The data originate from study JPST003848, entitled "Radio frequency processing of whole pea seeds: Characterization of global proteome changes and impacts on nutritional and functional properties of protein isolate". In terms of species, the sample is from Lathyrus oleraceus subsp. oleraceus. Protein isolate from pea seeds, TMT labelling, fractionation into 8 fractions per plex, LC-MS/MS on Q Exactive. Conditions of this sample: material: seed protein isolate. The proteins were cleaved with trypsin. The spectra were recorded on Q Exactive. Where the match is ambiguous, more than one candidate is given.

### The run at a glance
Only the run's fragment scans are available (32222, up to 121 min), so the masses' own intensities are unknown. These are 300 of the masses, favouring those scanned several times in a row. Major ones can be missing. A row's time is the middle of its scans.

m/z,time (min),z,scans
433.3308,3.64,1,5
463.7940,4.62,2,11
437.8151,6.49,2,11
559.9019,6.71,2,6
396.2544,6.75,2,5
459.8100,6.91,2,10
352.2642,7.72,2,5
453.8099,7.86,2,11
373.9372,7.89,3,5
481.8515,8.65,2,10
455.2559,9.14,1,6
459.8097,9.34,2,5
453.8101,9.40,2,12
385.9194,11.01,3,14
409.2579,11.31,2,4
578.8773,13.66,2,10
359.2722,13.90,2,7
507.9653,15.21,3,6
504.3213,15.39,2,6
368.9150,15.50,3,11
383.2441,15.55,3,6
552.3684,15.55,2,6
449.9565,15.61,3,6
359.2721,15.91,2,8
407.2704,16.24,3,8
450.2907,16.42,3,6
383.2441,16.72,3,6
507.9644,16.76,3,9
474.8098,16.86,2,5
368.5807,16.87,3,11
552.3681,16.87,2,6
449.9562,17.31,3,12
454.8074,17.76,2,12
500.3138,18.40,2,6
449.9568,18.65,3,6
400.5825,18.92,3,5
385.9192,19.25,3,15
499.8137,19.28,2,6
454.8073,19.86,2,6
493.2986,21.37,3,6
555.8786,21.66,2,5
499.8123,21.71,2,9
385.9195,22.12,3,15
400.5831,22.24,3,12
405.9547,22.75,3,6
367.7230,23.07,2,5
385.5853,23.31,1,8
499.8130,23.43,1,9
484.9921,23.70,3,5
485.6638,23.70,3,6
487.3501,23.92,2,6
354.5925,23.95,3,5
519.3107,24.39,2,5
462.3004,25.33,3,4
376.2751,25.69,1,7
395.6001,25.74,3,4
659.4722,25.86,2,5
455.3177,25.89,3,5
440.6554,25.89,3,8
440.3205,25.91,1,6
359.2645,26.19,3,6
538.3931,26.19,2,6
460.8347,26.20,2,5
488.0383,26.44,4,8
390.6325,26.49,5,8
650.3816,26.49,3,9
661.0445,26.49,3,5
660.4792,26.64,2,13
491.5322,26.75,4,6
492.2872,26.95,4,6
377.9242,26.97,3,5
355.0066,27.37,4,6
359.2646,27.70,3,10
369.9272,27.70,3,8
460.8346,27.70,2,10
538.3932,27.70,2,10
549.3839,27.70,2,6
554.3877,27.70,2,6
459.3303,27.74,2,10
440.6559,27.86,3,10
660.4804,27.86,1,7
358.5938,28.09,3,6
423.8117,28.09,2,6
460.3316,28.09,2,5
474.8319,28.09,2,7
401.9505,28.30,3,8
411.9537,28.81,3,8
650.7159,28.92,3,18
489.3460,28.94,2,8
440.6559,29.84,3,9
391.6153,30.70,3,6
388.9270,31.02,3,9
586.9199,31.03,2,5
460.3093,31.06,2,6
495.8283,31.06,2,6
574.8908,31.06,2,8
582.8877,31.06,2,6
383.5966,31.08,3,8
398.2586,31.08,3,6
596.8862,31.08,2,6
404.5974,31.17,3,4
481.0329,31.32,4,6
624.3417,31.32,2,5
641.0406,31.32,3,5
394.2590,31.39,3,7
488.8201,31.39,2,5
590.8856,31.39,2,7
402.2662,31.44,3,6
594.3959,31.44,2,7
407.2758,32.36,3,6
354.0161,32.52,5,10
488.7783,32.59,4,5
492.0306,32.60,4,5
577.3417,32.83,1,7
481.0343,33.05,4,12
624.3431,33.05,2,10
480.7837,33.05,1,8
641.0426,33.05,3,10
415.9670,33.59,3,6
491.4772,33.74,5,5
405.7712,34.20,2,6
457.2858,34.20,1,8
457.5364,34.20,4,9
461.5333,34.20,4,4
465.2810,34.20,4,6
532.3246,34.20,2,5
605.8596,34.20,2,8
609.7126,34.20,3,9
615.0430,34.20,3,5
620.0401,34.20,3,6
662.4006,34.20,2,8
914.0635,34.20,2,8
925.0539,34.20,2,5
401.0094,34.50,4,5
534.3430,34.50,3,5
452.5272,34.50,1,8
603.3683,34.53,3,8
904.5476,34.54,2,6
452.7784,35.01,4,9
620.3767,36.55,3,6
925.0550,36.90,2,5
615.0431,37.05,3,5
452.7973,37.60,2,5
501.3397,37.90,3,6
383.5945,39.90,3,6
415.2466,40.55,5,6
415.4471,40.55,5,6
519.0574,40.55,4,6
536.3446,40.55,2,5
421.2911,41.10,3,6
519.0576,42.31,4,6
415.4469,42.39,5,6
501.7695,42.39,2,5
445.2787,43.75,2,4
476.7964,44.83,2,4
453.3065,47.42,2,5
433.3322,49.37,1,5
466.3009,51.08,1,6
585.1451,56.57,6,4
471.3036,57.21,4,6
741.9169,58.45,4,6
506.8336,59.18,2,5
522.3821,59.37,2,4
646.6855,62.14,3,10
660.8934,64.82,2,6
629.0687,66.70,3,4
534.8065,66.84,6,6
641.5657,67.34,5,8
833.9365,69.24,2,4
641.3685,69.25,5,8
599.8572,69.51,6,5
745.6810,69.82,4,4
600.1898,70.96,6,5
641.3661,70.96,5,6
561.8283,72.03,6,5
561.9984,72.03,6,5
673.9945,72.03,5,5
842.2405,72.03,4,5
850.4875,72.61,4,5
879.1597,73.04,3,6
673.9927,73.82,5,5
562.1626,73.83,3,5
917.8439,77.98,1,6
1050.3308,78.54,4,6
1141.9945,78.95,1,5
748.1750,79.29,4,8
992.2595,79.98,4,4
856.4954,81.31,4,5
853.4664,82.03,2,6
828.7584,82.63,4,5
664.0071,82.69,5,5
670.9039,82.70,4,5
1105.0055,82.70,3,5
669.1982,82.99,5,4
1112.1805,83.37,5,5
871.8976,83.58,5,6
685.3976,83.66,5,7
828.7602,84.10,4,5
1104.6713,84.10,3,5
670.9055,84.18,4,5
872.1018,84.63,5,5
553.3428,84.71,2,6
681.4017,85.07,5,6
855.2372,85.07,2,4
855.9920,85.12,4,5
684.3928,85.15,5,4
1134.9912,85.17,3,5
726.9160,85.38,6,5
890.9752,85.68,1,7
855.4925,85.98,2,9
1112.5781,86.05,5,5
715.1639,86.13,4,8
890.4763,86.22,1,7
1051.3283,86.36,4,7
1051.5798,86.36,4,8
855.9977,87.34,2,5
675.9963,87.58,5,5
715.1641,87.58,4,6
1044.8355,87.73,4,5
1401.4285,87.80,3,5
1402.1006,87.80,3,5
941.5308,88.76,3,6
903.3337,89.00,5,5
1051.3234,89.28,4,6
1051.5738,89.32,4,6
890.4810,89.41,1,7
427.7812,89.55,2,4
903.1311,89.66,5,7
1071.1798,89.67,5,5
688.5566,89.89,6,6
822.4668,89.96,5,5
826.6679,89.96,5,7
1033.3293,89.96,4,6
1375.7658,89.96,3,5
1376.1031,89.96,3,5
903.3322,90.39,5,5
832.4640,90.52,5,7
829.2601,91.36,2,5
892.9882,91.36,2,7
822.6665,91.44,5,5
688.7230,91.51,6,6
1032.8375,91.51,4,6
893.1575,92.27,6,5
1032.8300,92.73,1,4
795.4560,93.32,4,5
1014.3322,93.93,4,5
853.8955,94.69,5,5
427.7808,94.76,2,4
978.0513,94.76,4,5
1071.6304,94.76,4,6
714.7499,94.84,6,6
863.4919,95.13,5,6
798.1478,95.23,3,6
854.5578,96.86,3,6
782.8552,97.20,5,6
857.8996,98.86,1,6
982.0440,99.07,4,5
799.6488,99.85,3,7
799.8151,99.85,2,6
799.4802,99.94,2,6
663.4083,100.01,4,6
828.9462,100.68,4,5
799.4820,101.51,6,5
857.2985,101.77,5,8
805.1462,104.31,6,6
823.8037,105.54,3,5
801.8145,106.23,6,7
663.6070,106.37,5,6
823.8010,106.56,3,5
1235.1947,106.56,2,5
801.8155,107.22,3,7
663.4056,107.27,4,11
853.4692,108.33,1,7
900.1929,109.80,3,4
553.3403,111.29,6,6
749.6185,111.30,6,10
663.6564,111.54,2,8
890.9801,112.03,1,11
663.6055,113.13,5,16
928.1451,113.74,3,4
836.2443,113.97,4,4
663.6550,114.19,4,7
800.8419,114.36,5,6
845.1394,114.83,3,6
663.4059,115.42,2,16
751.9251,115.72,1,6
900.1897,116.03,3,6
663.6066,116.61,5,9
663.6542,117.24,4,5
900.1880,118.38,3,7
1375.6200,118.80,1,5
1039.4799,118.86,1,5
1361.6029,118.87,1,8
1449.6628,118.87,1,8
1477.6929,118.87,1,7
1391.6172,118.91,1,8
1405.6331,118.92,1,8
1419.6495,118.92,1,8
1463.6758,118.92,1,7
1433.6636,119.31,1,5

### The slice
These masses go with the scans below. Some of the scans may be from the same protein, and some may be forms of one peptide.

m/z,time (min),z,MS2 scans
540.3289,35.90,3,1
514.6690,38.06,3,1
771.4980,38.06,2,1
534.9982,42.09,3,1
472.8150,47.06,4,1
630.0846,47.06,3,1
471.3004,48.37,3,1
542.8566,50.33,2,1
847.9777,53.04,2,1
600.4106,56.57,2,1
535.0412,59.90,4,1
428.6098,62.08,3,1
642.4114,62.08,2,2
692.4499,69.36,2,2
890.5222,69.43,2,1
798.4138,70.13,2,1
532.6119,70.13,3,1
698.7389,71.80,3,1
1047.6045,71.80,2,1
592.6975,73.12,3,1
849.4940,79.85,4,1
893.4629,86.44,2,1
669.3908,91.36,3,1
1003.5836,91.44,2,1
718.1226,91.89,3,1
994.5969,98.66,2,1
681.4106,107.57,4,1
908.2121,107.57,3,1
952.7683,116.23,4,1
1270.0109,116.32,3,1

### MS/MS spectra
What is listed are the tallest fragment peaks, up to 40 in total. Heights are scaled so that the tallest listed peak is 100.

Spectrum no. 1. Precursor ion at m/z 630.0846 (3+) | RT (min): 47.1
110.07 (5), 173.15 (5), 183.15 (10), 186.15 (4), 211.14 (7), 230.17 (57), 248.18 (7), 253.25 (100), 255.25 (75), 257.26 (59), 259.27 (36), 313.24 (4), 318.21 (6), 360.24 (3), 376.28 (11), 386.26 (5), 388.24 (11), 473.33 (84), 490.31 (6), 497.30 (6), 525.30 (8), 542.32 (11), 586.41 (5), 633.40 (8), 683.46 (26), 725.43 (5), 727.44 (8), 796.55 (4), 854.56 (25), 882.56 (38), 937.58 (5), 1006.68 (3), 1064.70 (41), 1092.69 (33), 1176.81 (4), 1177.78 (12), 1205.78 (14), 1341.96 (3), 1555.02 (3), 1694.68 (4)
What each peak is: immonium H = 110.07, cleaved tag = 230.17, a2 = 360.24, y1 = 376.28, b2 = 388.24, y2 = 473.33, b5^2+ = 490.31, a3 = 497.30, b3 = 525.30, y3 = 586.41, y4 = 683.46, y5 = 796.55, a4 = 854.56, b4 = 882.56, y7 = 1006.68, a6 = 1064.70, b6 = 1092.69, a7 = 1177.78, b7 = 1205.78, y10-17 = 1555.02
First choice: (+229.16)-SAHK(+229.16)PLLPLPK(+229.16)
Reliability: 99%
Protein: beta-glucosidase (KIW84_053220, A0A9D5AD22)

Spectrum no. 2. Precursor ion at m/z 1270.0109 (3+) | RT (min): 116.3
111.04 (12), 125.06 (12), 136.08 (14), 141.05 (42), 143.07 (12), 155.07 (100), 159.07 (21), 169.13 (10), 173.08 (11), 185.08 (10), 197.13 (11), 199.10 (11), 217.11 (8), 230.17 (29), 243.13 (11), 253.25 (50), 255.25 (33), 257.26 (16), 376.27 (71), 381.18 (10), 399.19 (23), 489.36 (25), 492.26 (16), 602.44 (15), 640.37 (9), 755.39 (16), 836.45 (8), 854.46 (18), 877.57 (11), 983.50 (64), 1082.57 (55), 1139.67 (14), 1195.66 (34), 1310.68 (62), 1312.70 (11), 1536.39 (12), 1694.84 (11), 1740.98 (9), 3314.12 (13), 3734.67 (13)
What each peak is: immonium Y = 136.08, internal PV-28 = 169.13, internal PV = 197.13, cleaved tag = 230.17, internal LE = 243.13, y1 = 376.27, internal DPVS = 399.19, y2 = 489.36, y3 = 602.44, b5 = 755.39, b6-18 = 836.45, b6 = 854.46, y5 = 877.57, b7 = 983.50, b8 = 1082.57, y7 = 1139.67, b9 = 1195.66, b10 = 1310.68
First choice: (+229.16)-FGSFSVEVIDPVSDYLELLETVFDFQLIK(+229.16)
Reliability: 90%
Protein: Phosphoglucomutase, chloroplastic (PGMP, Q9SM59)

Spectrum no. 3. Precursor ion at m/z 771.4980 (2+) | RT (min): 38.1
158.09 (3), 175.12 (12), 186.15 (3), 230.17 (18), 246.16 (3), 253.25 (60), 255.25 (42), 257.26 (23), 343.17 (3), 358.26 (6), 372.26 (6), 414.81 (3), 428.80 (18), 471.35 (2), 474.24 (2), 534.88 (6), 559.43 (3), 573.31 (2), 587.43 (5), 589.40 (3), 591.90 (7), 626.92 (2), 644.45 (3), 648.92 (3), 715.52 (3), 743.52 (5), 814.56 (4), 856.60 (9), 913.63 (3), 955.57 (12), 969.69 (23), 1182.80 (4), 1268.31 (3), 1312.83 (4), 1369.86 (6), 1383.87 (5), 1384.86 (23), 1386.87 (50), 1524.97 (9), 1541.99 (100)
What each peak is: y1-17 = 158.09, y1 = 175.12, cleaved tag = 230.17, y2 = 246.16, y3-17 = 343.17, y4 = 474.24, b6^2+ = 534.88, a1 = 559.43, y5 = 573.31, b1 = 587.43, b7^2+ = 591.90, b2 = 644.45, b8^2+ = 648.92, a3 = 715.52, b3 = 743.52, b4 = 856.60, y9 = 955.57, b5 = 969.69, b7 = 1182.80, parent = 1541.99
First choice: (+229.16)-K(+229.16)GVLIVNNAR
Reliability: 99%
Protein: Formate dehydrogenase, mitochondrial (KIW84_011478, A0A9D5BF11)

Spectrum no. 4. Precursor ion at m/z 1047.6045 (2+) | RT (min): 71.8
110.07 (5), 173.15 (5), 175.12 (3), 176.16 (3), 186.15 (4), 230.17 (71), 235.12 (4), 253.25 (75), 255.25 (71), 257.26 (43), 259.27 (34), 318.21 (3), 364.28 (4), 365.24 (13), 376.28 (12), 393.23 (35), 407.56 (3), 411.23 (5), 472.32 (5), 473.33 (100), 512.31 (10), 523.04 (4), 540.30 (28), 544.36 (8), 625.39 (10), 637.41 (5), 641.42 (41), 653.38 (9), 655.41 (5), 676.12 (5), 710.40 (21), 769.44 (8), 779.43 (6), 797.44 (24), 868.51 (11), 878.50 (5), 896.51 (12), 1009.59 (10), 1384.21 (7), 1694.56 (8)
What each peak is: cleaved tag = 230.17, a1 = 365.24, y1 = 376.28, b1 = 393.23, y2 = 473.33, a2 = 512.31, b2 = 540.30, y3 = 544.36, a3 = 625.39, y4 = 641.42, b3 = 653.38, b4 = 710.40, y15-17^2+ = 769.44, b5-18 = 779.43, b5 = 797.44, a6 = 868.51, b6-18 = 878.50, b6 = 896.51, b7 = 1009.59
First choice: (+229.16)-YFIGSVLSGGGSVPAPK(+229.16)
Reliability: 99%
Protein: beta-glucosidase (KIW84_053220, A0A9D5AD22)

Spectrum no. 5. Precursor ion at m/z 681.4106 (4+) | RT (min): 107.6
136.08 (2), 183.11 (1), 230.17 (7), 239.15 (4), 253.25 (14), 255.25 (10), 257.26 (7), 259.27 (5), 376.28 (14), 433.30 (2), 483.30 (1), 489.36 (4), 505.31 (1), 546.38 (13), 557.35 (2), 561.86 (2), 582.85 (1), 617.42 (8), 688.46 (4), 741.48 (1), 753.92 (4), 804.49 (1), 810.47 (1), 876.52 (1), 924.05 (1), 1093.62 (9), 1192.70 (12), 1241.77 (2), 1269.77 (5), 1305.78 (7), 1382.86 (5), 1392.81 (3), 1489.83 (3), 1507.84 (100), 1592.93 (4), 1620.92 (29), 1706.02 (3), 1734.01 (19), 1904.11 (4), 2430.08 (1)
What each peak is: cleaved tag = 230.17, y1 = 376.28, y2 = 489.36, y3 = 546.38, y4 = 617.42, y5 = 688.46, y7 = 876.52, b12^2+ = 924.05, b5 = 1093.62, b6 = 1192.70, b7 = 1305.78, b8 = 1392.81, b9-18 = 1489.83, b9 = 1507.84, a10 = 1592.93, b10 = 1620.92, a11 = 1706.02, b11 = 1734.01, b13 = 1904.11
First choice: (+229.16)-TEFK(+229.16)EVLSDILLGMAAGLK(+229.16)
Reliability: 99%
Protein: EF-hand domain-containing protein (KIW84_074077, A0A9D4VT33)

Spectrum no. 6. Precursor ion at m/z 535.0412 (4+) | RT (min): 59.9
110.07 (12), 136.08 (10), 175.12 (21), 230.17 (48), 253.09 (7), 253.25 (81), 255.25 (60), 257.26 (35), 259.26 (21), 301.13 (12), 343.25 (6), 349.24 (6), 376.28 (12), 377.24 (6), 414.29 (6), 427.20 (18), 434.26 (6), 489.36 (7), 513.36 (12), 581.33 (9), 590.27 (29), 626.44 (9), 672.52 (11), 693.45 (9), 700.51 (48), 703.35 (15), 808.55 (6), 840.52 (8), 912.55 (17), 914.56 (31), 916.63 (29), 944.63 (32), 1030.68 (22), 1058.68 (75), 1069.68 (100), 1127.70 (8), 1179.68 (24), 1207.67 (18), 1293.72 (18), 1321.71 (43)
What each peak is: immonium H = 110.07, immonium Y = 136.08, y1 = 175.12, cleaved tag = 230.17, b1 = 343.25, y3 = 427.20, y4 = 590.27, a2 = 672.52, b2 = 700.51, y5 = 703.35, a4 = 916.63, b4 = 944.63, a5 = 1030.68, b5 = 1058.68, a6 = 1179.68, b6 = 1207.67, a7 = 1293.72, b7 = 1321.71
First choice: [+229.1629]-LK[+229.1629]PFNC[+45.9877]NLLYHDR
Reliability: 90%
Protein: Formate dehydrogenase, mitochondrial (KIW84_011478, A0A9D5BF11)

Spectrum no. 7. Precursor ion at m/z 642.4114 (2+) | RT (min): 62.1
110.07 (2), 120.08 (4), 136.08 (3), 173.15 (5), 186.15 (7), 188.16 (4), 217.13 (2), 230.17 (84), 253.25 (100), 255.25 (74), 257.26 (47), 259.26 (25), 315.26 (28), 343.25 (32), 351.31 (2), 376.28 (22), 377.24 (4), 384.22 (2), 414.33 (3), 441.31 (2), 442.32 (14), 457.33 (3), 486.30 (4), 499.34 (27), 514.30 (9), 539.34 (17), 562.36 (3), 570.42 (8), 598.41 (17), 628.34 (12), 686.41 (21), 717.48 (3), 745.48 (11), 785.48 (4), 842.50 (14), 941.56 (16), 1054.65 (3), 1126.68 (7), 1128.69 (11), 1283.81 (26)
What each peak is: immonium F = 120.08, immonium Y = 136.08, cleaved tag = 230.17, a1 = 315.26, b1 = 343.25, y1 = 376.28, a2 = 414.33, b2 = 442.32, b3 = 499.34, y2 = 539.34, a4 = 570.42, b4 = 598.41, y3 = 686.41, a5 = 717.48, b5 = 745.48, y4 = 785.48, y5 = 842.50, y6 = 941.56, parent = 1283.81
First choice: (+229.16)-IVGVFYK(+229.16)
Reliability: 99%
Protein: Formate dehydrogenase, mitochondrial (KIW84_011478, A0A9D5BF11)

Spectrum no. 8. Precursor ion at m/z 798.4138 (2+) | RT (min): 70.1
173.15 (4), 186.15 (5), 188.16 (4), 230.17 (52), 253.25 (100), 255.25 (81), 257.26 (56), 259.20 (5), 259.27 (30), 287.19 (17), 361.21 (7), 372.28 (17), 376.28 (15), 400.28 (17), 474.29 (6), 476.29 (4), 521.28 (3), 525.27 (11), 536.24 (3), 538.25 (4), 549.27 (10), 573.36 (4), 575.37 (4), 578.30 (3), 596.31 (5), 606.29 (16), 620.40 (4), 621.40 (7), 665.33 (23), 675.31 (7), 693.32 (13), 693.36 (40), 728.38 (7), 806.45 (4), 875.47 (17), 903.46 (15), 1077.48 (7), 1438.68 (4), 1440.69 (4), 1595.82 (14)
What each peak is: cleaved tag = 230.17, a1 = 259.20, b1 = 287.19, a2 = 372.28, y1 = 376.28, b2 = 400.28, a3 = 521.28, y2 = 525.27, b3 = 549.27, y3-18 = 578.30, y3 = 596.31, b4 = 606.29, b5-18 = 675.31, y4 = 693.36, y5 = 806.45, a7 = 875.47, b7 = 903.46, parent = 1595.82
First choice: [+229.1629]-GLC[+45.9877]GSPLPAC[+45.9877]K[+229.1629]
Reliability: 90%
Protein: Leucine-rich repeat-containing N-terminal plant-type domain-containing protein (KIW84_032388, A0A9D5AYM3)

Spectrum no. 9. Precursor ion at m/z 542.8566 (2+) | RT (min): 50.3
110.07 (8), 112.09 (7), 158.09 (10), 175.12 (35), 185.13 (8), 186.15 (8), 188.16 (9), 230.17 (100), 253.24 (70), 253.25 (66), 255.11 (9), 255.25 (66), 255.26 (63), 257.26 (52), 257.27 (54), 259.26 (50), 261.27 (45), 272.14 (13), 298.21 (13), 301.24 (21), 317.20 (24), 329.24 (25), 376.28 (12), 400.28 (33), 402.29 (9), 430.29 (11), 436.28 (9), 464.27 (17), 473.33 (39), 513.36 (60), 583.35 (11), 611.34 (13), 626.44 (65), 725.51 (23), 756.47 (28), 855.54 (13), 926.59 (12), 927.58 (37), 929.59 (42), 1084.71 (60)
What each peak is: immonium R-17 = 112.09, y1-17 = 158.09, y1 = 175.12, cleaved tag = 230.17, y2-17 = 272.14, internal ALL = 298.21, a1 = 301.24, b1 = 329.24, b2 = 400.28, b3 = 513.36, b4 = 626.44, b5 = 725.51, y7 = 756.47, parent = 1084.71
First choice: (+229.16)-VALLVANR
Reliability: 99%
Protein: EF-hand domain-containing protein (KIW84_074077, A0A9D4VT33)

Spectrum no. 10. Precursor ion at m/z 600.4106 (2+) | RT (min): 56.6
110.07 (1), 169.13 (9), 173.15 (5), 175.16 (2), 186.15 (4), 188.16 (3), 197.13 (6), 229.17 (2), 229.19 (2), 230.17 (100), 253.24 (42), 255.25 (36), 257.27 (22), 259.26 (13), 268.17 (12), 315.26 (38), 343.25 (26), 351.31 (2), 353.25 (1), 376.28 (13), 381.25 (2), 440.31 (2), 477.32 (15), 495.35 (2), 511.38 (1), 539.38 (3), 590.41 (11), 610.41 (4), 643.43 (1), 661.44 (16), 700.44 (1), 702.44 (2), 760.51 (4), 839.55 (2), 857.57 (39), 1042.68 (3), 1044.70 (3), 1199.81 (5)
What each peak is: cleaved tag = 230.17, internal PVA = 268.17, a1 = 315.26, b1 = 343.25, y1 = 376.28, internal PVAL = 381.25, b2 = 440.31, y2 = 477.32, a3 = 511.38, b3 = 539.38, y3 = 590.41, b4 = 610.41, y4-18 = 643.43, y4 = 661.44, y5 = 760.51, y6-18 = 839.55, y6 = 857.57, parent = 1199.81
First choice: (+229.16)-IPVALTK(+229.16)
Reliability: 99%
Protein: Leucine-rich repeat-containing N-terminal plant-type domain-containing protein (KIW84_032388, A0A9D5AYM3)

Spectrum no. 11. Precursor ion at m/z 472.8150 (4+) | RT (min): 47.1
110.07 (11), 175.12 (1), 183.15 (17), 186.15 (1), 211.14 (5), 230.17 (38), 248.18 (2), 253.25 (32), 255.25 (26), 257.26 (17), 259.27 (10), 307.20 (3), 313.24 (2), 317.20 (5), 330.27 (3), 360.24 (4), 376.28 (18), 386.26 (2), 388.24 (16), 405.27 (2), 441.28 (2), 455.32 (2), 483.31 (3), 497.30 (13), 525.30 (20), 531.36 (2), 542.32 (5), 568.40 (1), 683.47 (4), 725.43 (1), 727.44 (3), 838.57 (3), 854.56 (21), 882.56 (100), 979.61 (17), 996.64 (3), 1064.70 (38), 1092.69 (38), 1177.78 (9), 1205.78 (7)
The same neutral mass as scan 1, in a different charge state and at about the same time. The peaks in common include scan 1's b2, b3, b4, b6, b7, y1 and y4.
What each peak is: immonium H = 110.07, internal PL-28 = 183.15, internal PL = 211.14, cleaved tag = 230.17, b1 = 317.20, a2 = 360.24, y1 = 376.28, b2 = 388.24, y6^2+ = 455.32, a3 = 497.30, b3 = 525.30, y3-18 = 568.40, y4 = 683.47, a4 = 854.56, b4 = 882.56, b5 = 979.61, a6 = 1064.70, b6 = 1092.69, a7 = 1177.78, b7 = 1205.78
First choice: (+229.16)-SAHK(+229.16)PLLPLPK(+229.16)
Reliability: 99%
Protein: beta-glucosidase (KIW84_053220, A0A9D5AD22)

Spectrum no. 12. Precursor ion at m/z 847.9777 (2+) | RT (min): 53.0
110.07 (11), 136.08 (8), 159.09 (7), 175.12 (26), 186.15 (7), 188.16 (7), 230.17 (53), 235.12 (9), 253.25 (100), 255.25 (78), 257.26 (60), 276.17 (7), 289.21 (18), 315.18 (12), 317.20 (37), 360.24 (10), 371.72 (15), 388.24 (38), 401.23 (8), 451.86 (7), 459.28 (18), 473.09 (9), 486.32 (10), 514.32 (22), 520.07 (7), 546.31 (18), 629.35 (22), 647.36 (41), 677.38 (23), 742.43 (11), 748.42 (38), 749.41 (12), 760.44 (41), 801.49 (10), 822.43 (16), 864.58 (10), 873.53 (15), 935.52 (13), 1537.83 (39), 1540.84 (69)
What each peak is: y1 = 175.12, cleaved tag = 230.17, y2 = 276.17, a1 = 289.21, b1 = 317.20, a2 = 360.24, b2 = 388.24, b3 = 459.28, b4 = 546.31, b5-18 = 629.35, b5 = 647.36, b6-18 = 742.43, b6 = 760.44, y8 = 822.43, b7 = 873.53, y9 = 935.52
First choice: (+229.16)-SAASTLISASSTITR
Reliability: 99%
Protein: Formate dehydrogenase, mitochondrial (KIW84_011478, A0A9D5BF11)

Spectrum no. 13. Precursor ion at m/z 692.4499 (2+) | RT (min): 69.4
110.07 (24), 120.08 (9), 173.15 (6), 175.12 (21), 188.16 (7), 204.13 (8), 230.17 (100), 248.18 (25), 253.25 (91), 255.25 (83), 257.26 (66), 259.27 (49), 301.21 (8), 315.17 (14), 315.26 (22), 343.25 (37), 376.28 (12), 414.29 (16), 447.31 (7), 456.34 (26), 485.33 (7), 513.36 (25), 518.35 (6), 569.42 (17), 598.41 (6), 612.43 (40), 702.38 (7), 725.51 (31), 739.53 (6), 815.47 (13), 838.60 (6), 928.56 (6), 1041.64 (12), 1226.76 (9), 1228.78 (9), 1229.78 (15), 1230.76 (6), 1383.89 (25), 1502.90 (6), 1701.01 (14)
What each peak is: y1 = 175.12, cleaved tag = 230.17, a1 = 315.26, b1 = 343.25, b2 = 456.34, b3 = 569.42, y8 = 702.38, b5 = 739.53, y9 = 815.47, y10 = 928.56, y11 = 1041.64, parent = 1383.89
First choice: (+229.16)-ILILGATGAIGR
Reliability: 99%
Protein: Isoflavone reductase (IFR, P52576)

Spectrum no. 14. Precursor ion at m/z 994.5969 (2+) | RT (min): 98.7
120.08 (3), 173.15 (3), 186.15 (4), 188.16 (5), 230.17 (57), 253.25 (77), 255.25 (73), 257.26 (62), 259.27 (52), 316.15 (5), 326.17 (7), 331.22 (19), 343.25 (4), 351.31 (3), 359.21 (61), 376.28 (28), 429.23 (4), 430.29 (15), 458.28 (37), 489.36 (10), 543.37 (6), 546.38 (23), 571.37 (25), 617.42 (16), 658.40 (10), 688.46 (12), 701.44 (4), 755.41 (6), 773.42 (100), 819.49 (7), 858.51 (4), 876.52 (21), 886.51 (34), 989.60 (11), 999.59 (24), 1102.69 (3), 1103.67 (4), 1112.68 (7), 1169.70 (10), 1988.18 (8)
Relative to scan 5, this peptide measures about 734.43 Da lighter. The peaks in common include that scan's y1, y2, y3, y4, y5 and y7. Shifted by that mass: that scan's b9 to 773.42 (b5 here), b10 to 886.51 (b6 here), b11 to 999.59 (b7 here), b13 to 1169.70 (b9 here).
What each peak is: cleaved tag = 230.17, internal LSD = 316.15, a1 = 331.22, b1 = 359.21, y1 = 376.28, internal LSDI = 429.23, a2 = 430.29, b2 = 458.28, y2 = 489.36, a3 = 543.37, y3 = 546.38, b3 = 571.37, y4 = 617.42, b4 = 658.40, y5 = 688.46, b5-18 = 755.41, b5 = 773.42, y6 = 819.49, a6 = 858.51, y7 = 876.52, b6 = 886.51, y8 = 989.60, b7 = 999.59, y9 = 1102.69, b8 = 1112.68, b9 = 1169.70, parent = 1988.18
First choice: (+229.16)-EVLSDILLGMAAGLK(+229.16)
Reliability: 99%
Protein: EF-hand domain-containing protein (KIW84_074077, A0A9D4VT33)

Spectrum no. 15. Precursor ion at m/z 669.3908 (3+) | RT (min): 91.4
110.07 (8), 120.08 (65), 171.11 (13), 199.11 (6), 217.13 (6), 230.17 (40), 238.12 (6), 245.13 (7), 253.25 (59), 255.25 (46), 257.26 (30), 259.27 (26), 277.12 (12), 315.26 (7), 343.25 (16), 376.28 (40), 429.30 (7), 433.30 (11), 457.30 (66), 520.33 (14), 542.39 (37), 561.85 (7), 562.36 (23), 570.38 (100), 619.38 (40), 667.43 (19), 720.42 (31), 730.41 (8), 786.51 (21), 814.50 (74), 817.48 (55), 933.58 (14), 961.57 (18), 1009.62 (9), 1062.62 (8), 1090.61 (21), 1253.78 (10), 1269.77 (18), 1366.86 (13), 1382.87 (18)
What each peak is: immonium F = 120.08, internal PT-28 = 171.11, internal PT = 199.11, internal PF-28 = 217.13, cleaved tag = 230.17, internal PF = 245.13, internal FE = 277.12, a1 = 315.26, b1 = 343.25, y1 = 376.28, a2 = 429.30, b2 = 457.30, a3 = 542.39, y2 = 562.36, b3 = 570.38, y3 = 619.38, b4 = 667.43, y4 = 720.42, a5 = 786.51, b5 = 814.50, y5 = 817.48, a6 = 933.58, b6 = 961.57, a7 = 1062.62, b7 = 1090.61
First choice: (+229.16)-LNLPFFEVPTGWK(+229.16)
Reliability: 99%
Protein: Phosphoglucomutase, chloroplastic (PGMP, Q9SM59)

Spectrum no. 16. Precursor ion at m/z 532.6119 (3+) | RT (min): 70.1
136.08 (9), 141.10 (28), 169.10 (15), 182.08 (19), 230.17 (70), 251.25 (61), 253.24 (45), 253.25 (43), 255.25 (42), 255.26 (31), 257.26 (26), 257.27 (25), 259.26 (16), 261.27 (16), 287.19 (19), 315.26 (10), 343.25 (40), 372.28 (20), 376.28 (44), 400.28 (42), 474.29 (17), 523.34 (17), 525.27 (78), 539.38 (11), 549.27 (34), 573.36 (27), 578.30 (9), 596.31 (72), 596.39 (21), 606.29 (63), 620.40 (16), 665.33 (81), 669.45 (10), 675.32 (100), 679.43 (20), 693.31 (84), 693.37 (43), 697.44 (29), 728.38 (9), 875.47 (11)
The same neutral mass as scan 8, at another charge and at about the same time. The peaks in common include that scan's b1, b2, b3, b4, y1, y2, y3 and y4.
What each peak is: internal PA-28 = 141.10, internal PA = 169.10, cleaved tag = 230.17, b1 = 287.19, a2 = 372.28, y1 = 376.28, b2 = 400.28, y2 = 525.27, b3 = 549.27, y3-18 = 578.30, y3 = 596.31, b4 = 606.29, b5-18 = 675.32, y4 = 693.37
First choice: [+229.1629]-GLC[+45.9877]GSPLPAC[+45.9877]K[+229.1629]
Reliability: 90%
Protein: Leucine-rich repeat-containing N-terminal plant-type domain-containing protein (KIW84_032388, A0A9D5AYM3)

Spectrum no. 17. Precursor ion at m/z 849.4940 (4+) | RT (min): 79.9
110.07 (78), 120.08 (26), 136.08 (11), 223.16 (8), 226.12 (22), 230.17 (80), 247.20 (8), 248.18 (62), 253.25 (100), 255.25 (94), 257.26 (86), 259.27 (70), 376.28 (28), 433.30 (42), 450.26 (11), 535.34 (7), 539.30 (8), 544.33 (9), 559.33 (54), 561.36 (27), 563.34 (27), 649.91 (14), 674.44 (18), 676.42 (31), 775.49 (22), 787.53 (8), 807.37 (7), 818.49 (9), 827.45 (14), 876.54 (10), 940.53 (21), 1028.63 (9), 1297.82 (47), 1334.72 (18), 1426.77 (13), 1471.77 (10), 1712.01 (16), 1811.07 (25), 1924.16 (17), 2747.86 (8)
What each peak is: immonium H = 110.07, immonium Y = 136.08, cleaved tag = 230.17, y1 = 376.28, b2 = 450.26, a3 = 535.34, b3 = 563.34, b4 = 676.42, b5 = 775.49, y6 = 818.49, b6 = 876.54, y8 = 1028.63, y10 = 1297.82, b11 = 1334.72, b12 = 1471.77, y13 = 1712.01, y14 = 1811.07, y15 = 1924.16
First choice: (+229.16)-GYILVTGGTENHLVLWDLRPLGLTGNK(+229.16)
Reliability: 90%
Protein: Serine hydroxymethyltransferase (KIW84_052968, A0A9D4WP21)

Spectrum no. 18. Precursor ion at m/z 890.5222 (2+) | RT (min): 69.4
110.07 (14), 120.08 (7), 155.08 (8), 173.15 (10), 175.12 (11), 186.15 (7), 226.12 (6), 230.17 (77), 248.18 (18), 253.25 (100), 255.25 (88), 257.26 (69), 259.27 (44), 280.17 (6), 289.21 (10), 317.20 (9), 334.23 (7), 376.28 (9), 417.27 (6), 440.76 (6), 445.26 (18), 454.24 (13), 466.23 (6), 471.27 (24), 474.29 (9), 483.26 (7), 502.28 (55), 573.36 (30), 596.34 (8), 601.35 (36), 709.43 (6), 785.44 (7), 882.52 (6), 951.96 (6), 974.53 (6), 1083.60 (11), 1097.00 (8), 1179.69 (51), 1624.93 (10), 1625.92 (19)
What each peak is: y1 = 175.12, internal PGA = 226.12, cleaved tag = 230.17, a1 = 289.21, b1 = 317.20, a2 = 417.27, b2 = 445.26, y5-17 = 454.24, y5 = 471.27, a3 = 474.29, internal PSLAN = 483.26, b3 = 502.28, a4 = 573.36, internal PSLANL = 596.34, b4 = 601.35, b6 = 785.44, y9 = 882.52, b9 = 1083.60, y12 = 1179.69
First choice: (+229.16)-SQGVPSLANLLPGAAR
Reliability: 99%
Protein: ER membrane protein complex subunit 7 beta-sandwich domain-containing protein (KIW84_051074, A0A9D5AA84)

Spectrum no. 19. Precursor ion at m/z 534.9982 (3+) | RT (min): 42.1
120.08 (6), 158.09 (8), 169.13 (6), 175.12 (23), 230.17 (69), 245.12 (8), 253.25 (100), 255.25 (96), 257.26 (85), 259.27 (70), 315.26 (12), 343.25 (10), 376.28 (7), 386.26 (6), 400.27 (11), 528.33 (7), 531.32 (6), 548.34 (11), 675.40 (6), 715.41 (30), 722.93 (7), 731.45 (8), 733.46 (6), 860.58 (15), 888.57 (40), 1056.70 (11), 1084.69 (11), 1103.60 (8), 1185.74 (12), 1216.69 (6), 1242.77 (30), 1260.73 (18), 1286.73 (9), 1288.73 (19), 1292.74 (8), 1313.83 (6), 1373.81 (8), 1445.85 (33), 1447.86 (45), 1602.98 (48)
What each peak is: y1-17 = 158.09, y1 = 175.12, cleaved tag = 230.17, y2-17 = 245.12, a1 = 315.26, b1 = 343.25, b2 = 400.27, b3 = 531.32, y7 = 715.41, a4 = 860.58, b4 = 888.57, a6 = 1056.70, b6 = 1084.69, b7 = 1185.74, b8 = 1242.77, y10 = 1260.73, parent = 1602.98
First choice: (+229.16)-LGMK(+229.16)PVTGVSR
Reliability: 99%
Protein: NAC-A/B domain-containing protein (KIW84_032764, A0A9D4XU61)

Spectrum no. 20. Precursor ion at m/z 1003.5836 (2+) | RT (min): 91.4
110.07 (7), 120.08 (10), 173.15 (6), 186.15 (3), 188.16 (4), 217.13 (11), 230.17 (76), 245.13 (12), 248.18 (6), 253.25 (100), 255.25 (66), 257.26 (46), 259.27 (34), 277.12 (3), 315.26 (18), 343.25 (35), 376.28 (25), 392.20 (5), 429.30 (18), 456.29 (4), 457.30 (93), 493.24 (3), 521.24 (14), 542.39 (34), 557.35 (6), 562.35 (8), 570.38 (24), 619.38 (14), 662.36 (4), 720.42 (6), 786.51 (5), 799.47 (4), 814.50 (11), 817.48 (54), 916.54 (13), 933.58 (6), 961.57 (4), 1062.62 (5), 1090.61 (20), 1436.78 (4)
Same neutral mass as scan 15, at another charge and at about the same time. Recurring here: that scan's b5, b6, b7, y1, y2, y3, y4 and y5.
What each peak is: immonium F = 120.08, internal PF-28 = 217.13, cleaved tag = 230.17, internal PF = 245.13, internal FE = 277.12, a1 = 315.26, b1 = 343.25, y1 = 376.28, internal PFF = 392.20, a2 = 429.30, b2 = 457.30, internal PFFE = 521.24, a3 = 542.39, y2 = 562.35, b3 = 570.38, y3 = 619.38, y4 = 720.42, a5 = 786.51, y5-18 = 799.47, b5 = 814.50, y5 = 817.48, y6 = 916.54, a6 = 933.58, b6 = 961.57, a7 = 1062.62, b7 = 1090.61, y10 = 1436.78
First choice: (+229.16)-LNLPFFEVPTGWK(+229.16)
Reliability: 99%
Protein: Phosphoglucomutase, chloroplastic (PGMP, Q9SM59)

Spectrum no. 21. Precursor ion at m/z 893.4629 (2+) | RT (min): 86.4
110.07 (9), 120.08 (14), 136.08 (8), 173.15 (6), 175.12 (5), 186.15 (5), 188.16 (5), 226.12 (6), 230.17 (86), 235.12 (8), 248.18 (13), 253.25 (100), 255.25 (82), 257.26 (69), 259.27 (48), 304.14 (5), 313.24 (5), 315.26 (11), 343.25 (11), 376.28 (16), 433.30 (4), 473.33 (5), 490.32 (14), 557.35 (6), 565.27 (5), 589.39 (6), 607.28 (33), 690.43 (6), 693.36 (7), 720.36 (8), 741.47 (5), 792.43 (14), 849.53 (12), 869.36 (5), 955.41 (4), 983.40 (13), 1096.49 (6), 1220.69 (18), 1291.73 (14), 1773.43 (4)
What each peak is: cleaved tag = 230.17, a1 = 315.26, b1 = 343.25, y1 = 376.28, y2 = 490.32, y3 = 589.39, b3 = 607.28, y4 = 690.43, b4 = 720.36, b5 = 869.36, a6 = 955.41, b6 = 983.40, b7 = 1096.49
First choice: [+229.1629]-LC[+45.9877]DLC[+45.9877]NITVNK[+229.1629]
Reliability: 90%
Protein: Serine hydroxymethyltransferase (KIW84_052968, A0A9D4WP21)

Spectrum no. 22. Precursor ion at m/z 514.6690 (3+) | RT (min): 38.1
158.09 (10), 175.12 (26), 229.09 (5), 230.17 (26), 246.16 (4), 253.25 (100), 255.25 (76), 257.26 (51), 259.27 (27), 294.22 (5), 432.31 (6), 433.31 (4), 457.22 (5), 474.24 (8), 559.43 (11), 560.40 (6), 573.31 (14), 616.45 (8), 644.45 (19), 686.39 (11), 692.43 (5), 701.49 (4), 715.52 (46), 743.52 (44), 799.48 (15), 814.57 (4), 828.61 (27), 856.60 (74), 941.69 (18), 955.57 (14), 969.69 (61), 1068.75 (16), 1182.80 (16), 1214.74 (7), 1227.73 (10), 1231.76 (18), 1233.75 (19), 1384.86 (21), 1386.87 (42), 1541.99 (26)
The same neutral mass as scan 3, in a different charge state and at about the same time. Shared peaks include scan 3's b4, b5, b7, y1, y2, y4, y5 and y9.
What each peak is: y1-17 = 158.09, y1 = 175.12, internal NN = 229.09, cleaved tag = 230.17, y2 = 246.16, b1^2+ = 294.22, y4-17 = 457.22, y4 = 474.24, a1 = 559.43, y5 = 573.31, a2 = 616.45, b2 = 644.45, y6 = 686.39, a3 = 715.52, b3 = 743.52, y7 = 799.48, a4 = 828.61, b4 = 856.60, a5 = 941.69, y9 = 955.57, b5 = 969.69, b6 = 1068.75, b7 = 1182.80, parent = 1541.99
First choice: (+229.16)-K(+229.16)GVLIVNNAR
Reliability: 99%
Protein: Formate dehydrogenase, mitochondrial (KIW84_011478, A0A9D5BF11)

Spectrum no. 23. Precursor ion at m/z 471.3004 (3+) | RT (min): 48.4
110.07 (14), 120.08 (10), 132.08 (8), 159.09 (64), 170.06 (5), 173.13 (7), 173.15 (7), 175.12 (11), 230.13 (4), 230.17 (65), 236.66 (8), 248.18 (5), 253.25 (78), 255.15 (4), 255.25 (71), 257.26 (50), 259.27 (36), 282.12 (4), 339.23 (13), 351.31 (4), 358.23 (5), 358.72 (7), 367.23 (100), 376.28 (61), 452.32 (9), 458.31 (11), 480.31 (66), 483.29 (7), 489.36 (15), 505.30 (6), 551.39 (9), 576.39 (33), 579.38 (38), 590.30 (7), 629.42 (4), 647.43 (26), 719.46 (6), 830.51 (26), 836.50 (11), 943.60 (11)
What each peak is: immonium H = 110.07, immonium W = 159.09, cleaved tag = 230.17, a1 = 339.23, b1 = 367.23, y1 = 376.28, a2 = 452.32, b2 = 480.31, y2 = 489.36, a3 = 551.39, y3 = 576.39, b3 = 579.38, y4-18 = 629.42, y4 = 647.43, b5 = 836.50
First choice: (+229.16)-HIVWASIK(+229.16)
Reliability: 99%
Protein: Isoflavone reductase (IFR, P52576)

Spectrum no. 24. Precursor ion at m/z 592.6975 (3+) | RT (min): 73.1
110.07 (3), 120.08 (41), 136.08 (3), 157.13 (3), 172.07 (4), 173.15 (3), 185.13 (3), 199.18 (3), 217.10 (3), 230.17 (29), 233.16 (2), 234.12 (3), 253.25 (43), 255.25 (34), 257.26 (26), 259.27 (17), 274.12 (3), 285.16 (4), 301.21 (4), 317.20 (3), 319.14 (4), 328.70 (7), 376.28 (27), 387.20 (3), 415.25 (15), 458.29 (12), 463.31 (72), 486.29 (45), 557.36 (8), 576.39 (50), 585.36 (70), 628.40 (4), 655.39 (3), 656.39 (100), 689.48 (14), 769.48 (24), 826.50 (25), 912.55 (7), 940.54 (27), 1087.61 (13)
What each peak is: immonium F = 120.08, internal AL-28 = 157.13, internal GN = 172.07, internal AL = 185.13, cleaved tag = 230.17, internal NAV = 285.16, b1 = 301.21, internal GNF = 319.14, y1 = 376.28, b2 = 415.25, a3 = 458.29, y2 = 463.31, b3 = 486.29, a4 = 557.36, y3 = 576.39, b4 = 585.36, a5 = 628.40, b5 = 656.39, y4 = 689.48, b6 = 769.48, b7 = 826.50, a8 = 912.55, b8 = 940.54, b9 = 1087.61
First choice: (+229.16)-ANAVALGNFLISK(+229.16)
Reliability: 99%
Protein: Serine hydroxymethyltransferase (KIW84_052968, A0A9D4WP21)

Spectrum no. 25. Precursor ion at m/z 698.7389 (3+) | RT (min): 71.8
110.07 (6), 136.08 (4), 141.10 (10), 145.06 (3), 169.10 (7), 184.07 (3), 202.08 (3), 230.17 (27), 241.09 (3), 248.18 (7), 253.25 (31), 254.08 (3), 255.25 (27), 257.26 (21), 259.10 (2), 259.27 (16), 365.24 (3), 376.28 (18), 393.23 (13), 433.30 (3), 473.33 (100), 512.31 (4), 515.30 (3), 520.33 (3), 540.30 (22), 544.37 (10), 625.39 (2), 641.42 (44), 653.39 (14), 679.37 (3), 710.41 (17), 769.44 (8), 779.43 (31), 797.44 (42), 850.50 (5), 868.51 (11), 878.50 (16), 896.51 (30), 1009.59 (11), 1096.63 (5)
Same neutral mass as scan 4, at another charge and at about the same time. The peaks in common include that scan's b4, b5, b6, b7, y1, y2, y3 and y4.
What each peak is: immonium Y = 136.08, internal PA-28 = 141.10, internal GS = 145.06, internal PA = 169.10, internal SGG-18 = 184.07, internal SGG = 202.08, cleaved tag = 230.17, internal SGGG = 259.10, a1 = 365.24, y1 = 376.28, b1 = 393.23, y2 = 473.33, a2 = 512.31, b2 = 540.30, y3 = 544.37, a3 = 625.39, y4 = 641.42, b3 = 653.39, b4 = 710.41, y15-17^2+ = 769.44, b5-18 = 779.43, b5 = 797.44, a6 = 868.51, b6-18 = 878.50, b6 = 896.51, b7 = 1009.59, b8 = 1096.63
First choice: (+229.16)-YFIGSVLSGGGSVPAPK(+229.16)
Reliability: 99%
Protein: beta-glucosidase (KIW84_053220, A0A9D5AD22)

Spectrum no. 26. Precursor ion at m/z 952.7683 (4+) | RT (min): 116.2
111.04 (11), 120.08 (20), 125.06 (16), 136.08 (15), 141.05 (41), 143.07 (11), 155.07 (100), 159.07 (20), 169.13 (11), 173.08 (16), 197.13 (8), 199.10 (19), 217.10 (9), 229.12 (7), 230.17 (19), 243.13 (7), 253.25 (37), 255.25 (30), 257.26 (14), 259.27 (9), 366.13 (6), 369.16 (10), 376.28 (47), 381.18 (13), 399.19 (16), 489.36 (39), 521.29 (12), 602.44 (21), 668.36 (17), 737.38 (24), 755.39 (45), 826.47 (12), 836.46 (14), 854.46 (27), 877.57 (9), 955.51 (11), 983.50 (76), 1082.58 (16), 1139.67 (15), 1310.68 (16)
Same neutral mass as scan 2, in a different charge state and at about the same time. The peaks in common include scan 2's b7, b8, b10, y1, y2, y3, y5 and y7.
What each peak is: immonium F = 120.08, immonium Y = 136.08, internal PV-28 = 169.13, internal PV = 197.13, internal VE = 229.12, cleaved tag = 230.17, internal LE = 243.13, internal SDY = 366.13, y1 = 376.28, internal DPVS = 399.19, y2 = 489.36, b3 = 521.29, y3 = 602.44, b4 = 668.36, b5-18 = 737.38, b5 = 755.39, a6 = 826.47, b6-18 = 836.46, b6 = 854.46, y5 = 877.57, a7 = 955.51, b7 = 983.50, b8 = 1082.58, y7 = 1139.67, b10 = 1310.68
First choice: (+229.16)-FGSFSVEVIDPVSDYLELLETVFDFQLIK(+229.16)
Reliability: 90%
Protein: Phosphoglucomutase, chloroplastic (PGMP, Q9SM59)

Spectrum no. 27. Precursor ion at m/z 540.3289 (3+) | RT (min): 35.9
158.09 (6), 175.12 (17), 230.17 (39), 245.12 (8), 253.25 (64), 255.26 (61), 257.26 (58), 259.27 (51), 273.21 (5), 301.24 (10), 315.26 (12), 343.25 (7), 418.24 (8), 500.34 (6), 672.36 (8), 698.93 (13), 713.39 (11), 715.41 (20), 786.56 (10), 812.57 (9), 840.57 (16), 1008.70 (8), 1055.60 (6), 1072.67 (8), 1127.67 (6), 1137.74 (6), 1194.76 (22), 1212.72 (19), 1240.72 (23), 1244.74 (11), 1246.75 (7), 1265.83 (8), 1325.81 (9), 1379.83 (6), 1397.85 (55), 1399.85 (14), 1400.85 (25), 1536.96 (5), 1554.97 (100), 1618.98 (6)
Compared with scan 19, this peptide measures about 15.99 Da heavier. Shared peaks include scan 19's b1, y1 and y7.
What each peak is: y1-17 = 158.09, y1 = 175.12, cleaved tag = 230.17, y2-17 = 245.12, a1 = 315.26, b1 = 343.25, y4 = 418.24, y7 = 715.41, b4-64 = 840.57, y8 = 1072.67, b7-64 = 1137.74, b8-64 = 1194.76, y10-64 = 1212.72
First choice: (+229.16)-LGM(+15.99)K(+229.16)PVTGVSR
Reliability: 90%
Protein: NAC-A/B domain-containing protein (KIW84_032764, A0A9D4XU61)

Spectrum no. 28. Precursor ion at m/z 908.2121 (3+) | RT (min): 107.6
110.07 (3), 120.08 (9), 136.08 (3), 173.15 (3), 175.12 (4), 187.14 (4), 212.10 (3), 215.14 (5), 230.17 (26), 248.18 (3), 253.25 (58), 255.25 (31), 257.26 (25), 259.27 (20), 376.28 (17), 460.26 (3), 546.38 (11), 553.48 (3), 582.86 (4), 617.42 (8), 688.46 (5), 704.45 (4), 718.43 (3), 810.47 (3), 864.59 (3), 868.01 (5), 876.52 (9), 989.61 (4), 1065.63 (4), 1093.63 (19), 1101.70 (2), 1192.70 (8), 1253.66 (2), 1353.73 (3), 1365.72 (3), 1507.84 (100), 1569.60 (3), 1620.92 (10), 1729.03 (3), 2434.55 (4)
Same neutral mass as scan 5, at another charge and at about the same time. The peaks in common include scan 5's b6, b9, b10, y1, y3, y4, y5 and y7.
What each peak is: immonium F = 120.08, cleaved tag = 230.17, y1 = 376.28, b2 = 460.26, y3 = 546.38, y4 = 617.42, y5 = 688.46, y7 = 876.52, y8 = 989.61, a5 = 1065.63, b5 = 1093.63, b6 = 1192.70, b9 = 1507.84, b10 = 1620.92
First choice: (+229.16)-TEFK(+229.16)EVLSDILLGMAAGLK(+229.16)
Reliability: 99%
Protein: EF-hand domain-containing protein (KIW84_074077, A0A9D4VT33)

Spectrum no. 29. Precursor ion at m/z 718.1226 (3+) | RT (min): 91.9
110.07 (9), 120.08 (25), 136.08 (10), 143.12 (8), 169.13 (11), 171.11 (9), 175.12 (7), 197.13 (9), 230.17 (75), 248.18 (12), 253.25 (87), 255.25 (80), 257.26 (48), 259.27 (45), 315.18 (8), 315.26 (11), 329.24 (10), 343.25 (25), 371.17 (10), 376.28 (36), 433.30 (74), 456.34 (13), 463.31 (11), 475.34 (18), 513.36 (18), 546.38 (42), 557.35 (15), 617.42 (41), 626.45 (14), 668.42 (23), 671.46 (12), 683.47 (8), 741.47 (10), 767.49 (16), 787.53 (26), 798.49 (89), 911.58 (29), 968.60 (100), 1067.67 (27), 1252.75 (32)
What each peak is: internal LG-28 = 143.12, internal LG = 171.11, cleaved tag = 230.17, a1 = 315.26, b1 = 343.25, y1 = 376.28, y2 = 433.30, b2 = 456.34, b3 = 513.36, y3 = 546.38, y4 = 617.42, b4 = 626.45, b5 = 683.47, y6 = 787.53, b6 = 798.49, b7 = 911.58, b8 = 968.60, b9 = 1067.67, b11 = 1252.75
First choice: (+229.16)-ILGLGDLGVQGIGIAIGK(+229.16)
Reliability: 99%
Protein: Malic enzyme (KIW84_046242, A0A9D4XKS9)

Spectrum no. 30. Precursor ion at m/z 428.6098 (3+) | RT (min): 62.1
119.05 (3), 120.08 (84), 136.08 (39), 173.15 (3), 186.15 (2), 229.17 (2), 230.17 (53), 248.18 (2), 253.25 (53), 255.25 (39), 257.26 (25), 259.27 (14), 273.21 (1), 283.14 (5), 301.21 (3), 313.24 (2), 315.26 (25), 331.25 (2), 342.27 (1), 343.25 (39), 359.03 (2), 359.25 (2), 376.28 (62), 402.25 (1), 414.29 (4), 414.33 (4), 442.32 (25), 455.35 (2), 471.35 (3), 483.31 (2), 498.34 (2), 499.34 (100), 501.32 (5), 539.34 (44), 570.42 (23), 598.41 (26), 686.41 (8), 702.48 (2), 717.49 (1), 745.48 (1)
The same neutral mass as scan 7, at another charge and at about the same time. Recurring here: scan 7's b1, b2, b3, b4, b5, y1, y2 and y3.
What each peak is: immonium F = 120.08, immonium Y = 136.08, cleaved tag = 230.17, a1 = 315.26, b1 = 343.25, y1-17 = 359.25, y1 = 376.28, a2 = 414.33, b2 = 442.32, a3 = 471.35, b3 = 499.34, y2 = 539.34, a4 = 570.42, b4 = 598.41, y3 = 686.41, a5 = 717.49, b5 = 745.48
First choice: (+229.16)-IVGVFYK(+229.16)
Reliability: 99%
Protein: Formate dehydrogenase, mitochondrial (KIW84_011478, A0A9D5BF11)

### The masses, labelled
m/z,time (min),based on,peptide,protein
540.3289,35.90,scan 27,(+229.16)-LGM(+15.99)K(+229.16)PVTGVSR,NAC-A/B domain-containing protein (A0A9D4XU61)
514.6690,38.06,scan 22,(+229.16)-K(+229.16)GVLIVNNAR,"Formate dehydrogenase, mitochondrial (A0A9D5BF11)"
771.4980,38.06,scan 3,(+229.16)-K(+229.16)GVLIVNNAR,"Formate dehydrogenase, mitochondrial (A0A9D5BF11)"
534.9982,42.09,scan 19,(+229.16)-LGMK(+229.16)PVTGVSR,NAC-A/B domain-containing protein (A0A9D4XU61)
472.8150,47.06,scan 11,(+229.16)-SAHK(+229.16)PLLPLPK(+229.16),beta-glucosidase (A0A9D5AD22)
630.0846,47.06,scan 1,(+229.16)-SAHK(+229.16)PLLPLPK(+229.16),beta-glucosidase (A0A9D5AD22)
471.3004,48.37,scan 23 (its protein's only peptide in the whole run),(+229.16)-HIVWASIK(+229.16),IFR (rests on one peptide)
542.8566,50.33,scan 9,(+229.16)-VALLVANR,EF-hand domain-containing protein (A0A9D4VT33)
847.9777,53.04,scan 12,(+229.16)-SAASTLISASSTITR,"Formate dehydrogenase, mitochondrial (A0A9D5BF11)"
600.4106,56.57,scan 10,(+229.16)-IPVALTK(+229.16),Leucine-rich repeat-containing N-terminal plant-type domain-containing protein (A0A9D5AYM3)
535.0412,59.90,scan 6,[+229.1629]-LK[+229.1629]PFNC[+45.9877]NLLYHDR,"Formate dehydrogenase, mitochondrial (A0A9D5BF11)"
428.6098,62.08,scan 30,(+229.16)-IVGVFYK(+229.16),"Formate dehydrogenase, mitochondrial (A0A9D5BF11)"
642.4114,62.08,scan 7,(+229.16)-IVGVFYK(+229.16),"Formate dehydrogenase, mitochondrial (A0A9D5BF11)"
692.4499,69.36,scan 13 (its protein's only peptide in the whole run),(+229.16)-ILILGATGAIGR,IFR (rests on one peptide)
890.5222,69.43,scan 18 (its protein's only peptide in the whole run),(+229.16)-SQGVPSLANLLPGAAR,ER membrane protein complex subunit 7 beta-sandwich domain-containing protein (A0A9D5AA84) (rests on one peptide)
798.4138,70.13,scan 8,[+229.1629]-GLC[+45.9877]GSPLPAC[+45.9877]K[+229.1629],Leucine-rich repeat-containing N-terminal plant-type domain-containing protein (A0A9D5AYM3)
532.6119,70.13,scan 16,[+229.1629]-GLC[+45.9877]GSPLPAC[+45.9877]K[+229.1629],Leucine-rich repeat-containing N-terminal plant-type domain-containing protein (A0A9D5AYM3)
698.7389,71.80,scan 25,(+229.16)-YFIGSVLSGGGSVPAPK(+229.16),beta-glucosidase (A0A9D5AD22)
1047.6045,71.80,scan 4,(+229.16)-YFIGSVLSGGGSVPAPK(+229.16),beta-glucosidase (A0A9D5AD22)
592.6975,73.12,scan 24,(+229.16)-ANAVALGNFLISK(+229.16),Serine hydroxymethyltransferase (A0A9D4WP21)
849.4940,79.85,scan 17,(+229.16)-GYILVTGGTENHLVLWDLRPLGLTGNK(+229.16),Serine hydroxymethyltransferase (A0A9D4WP21)
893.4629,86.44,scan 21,[+229.1629]-LC[+45.9877]DLC[+45.9877]NITVNK[+229.1629],Serine hydroxymethyltransferase (A0A9D4WP21)
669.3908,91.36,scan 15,(+229.16)-LNLPFFEVPTGWK(+229.16),PGMP
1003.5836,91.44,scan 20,(+229.16)-LNLPFFEVPTGWK(+229.16),PGMP
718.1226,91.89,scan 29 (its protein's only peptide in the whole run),(+229.16)-ILGLGDLGVQGIGIAIGK(+229.16),Malic enzyme (A0A9D4XKS9) (rests on one peptide)
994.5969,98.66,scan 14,(+229.16)-EVLSDILLGMAAGLK(+229.16),EF-hand domain-containing protein (A0A9D4VT33)
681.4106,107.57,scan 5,(+229.16)-TEFK(+229.16)EVLSDILLGMAAGLK(+229.16),EF-hand domain-containing protein (A0A9D4VT33)
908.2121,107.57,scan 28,(+229.16)-TEFK(+229.16)EVLSDILLGMAAGLK(+229.16),EF-hand domain-containing protein (A0A9D4VT33)
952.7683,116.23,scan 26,(+229.16)-FGSFSVEVIDPVSDYLELLETVFDFQLIK(+229.16),PGMP
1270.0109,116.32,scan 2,(+229.16)-FGSFSVEVIDPVSDYLELLETVFDFQLIK(+229.16),PGMP

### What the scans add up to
- Scans 1, 4, 11 and 25: 2 peptides of beta-glucosidase (KIW84_053220, A0A9D5AD22). These scans cover residues 71-87 and 420-430 of its 627 residues.
- Scans 2, 15, 20 and 26: 2 peptides of Phosphoglucomutase, chloroplastic (PGMP, Q9SM59). These scans cover residues 242-270 and 408-420 of its 626 residues.
- Scans 3, 6, 7, 12, 22 and 30: 4 peptides of Formate dehydrogenase, mitochondrial (KIW84_011478, A0A9D5BF11). These scans cover residues 5-19, 30-36, 208-220 and 273-282 of its 376 residues.
- Scans 5, 9, 14 and 28: 3 peptides of EF-hand domain-containing protein (KIW84_074077, A0A9D4VT33). These scans cover residues 95-113 and 212-219 of its 369 residues.
- Scans 8, 10 and 16: 2 peptides of Leucine-rich repeat-containing N-terminal plant-type domain-containing protein (KIW84_032388, A0A9D5AYM3). These scans cover residues 305-311 and 349-359 of its 360 residues.
- Scans 13 and 23: 2 peptides of Isoflavone reductase (IFR, P52576). These scans cover residues 7-26 of its 318 residues.
- Scans 17, 21 and 24: 3 peptides of Serine hydroxymethyltransferase (KIW84_052968, A0A9D4WP21). These scans cover residues 320-359 and 363-373 of its 471 residues.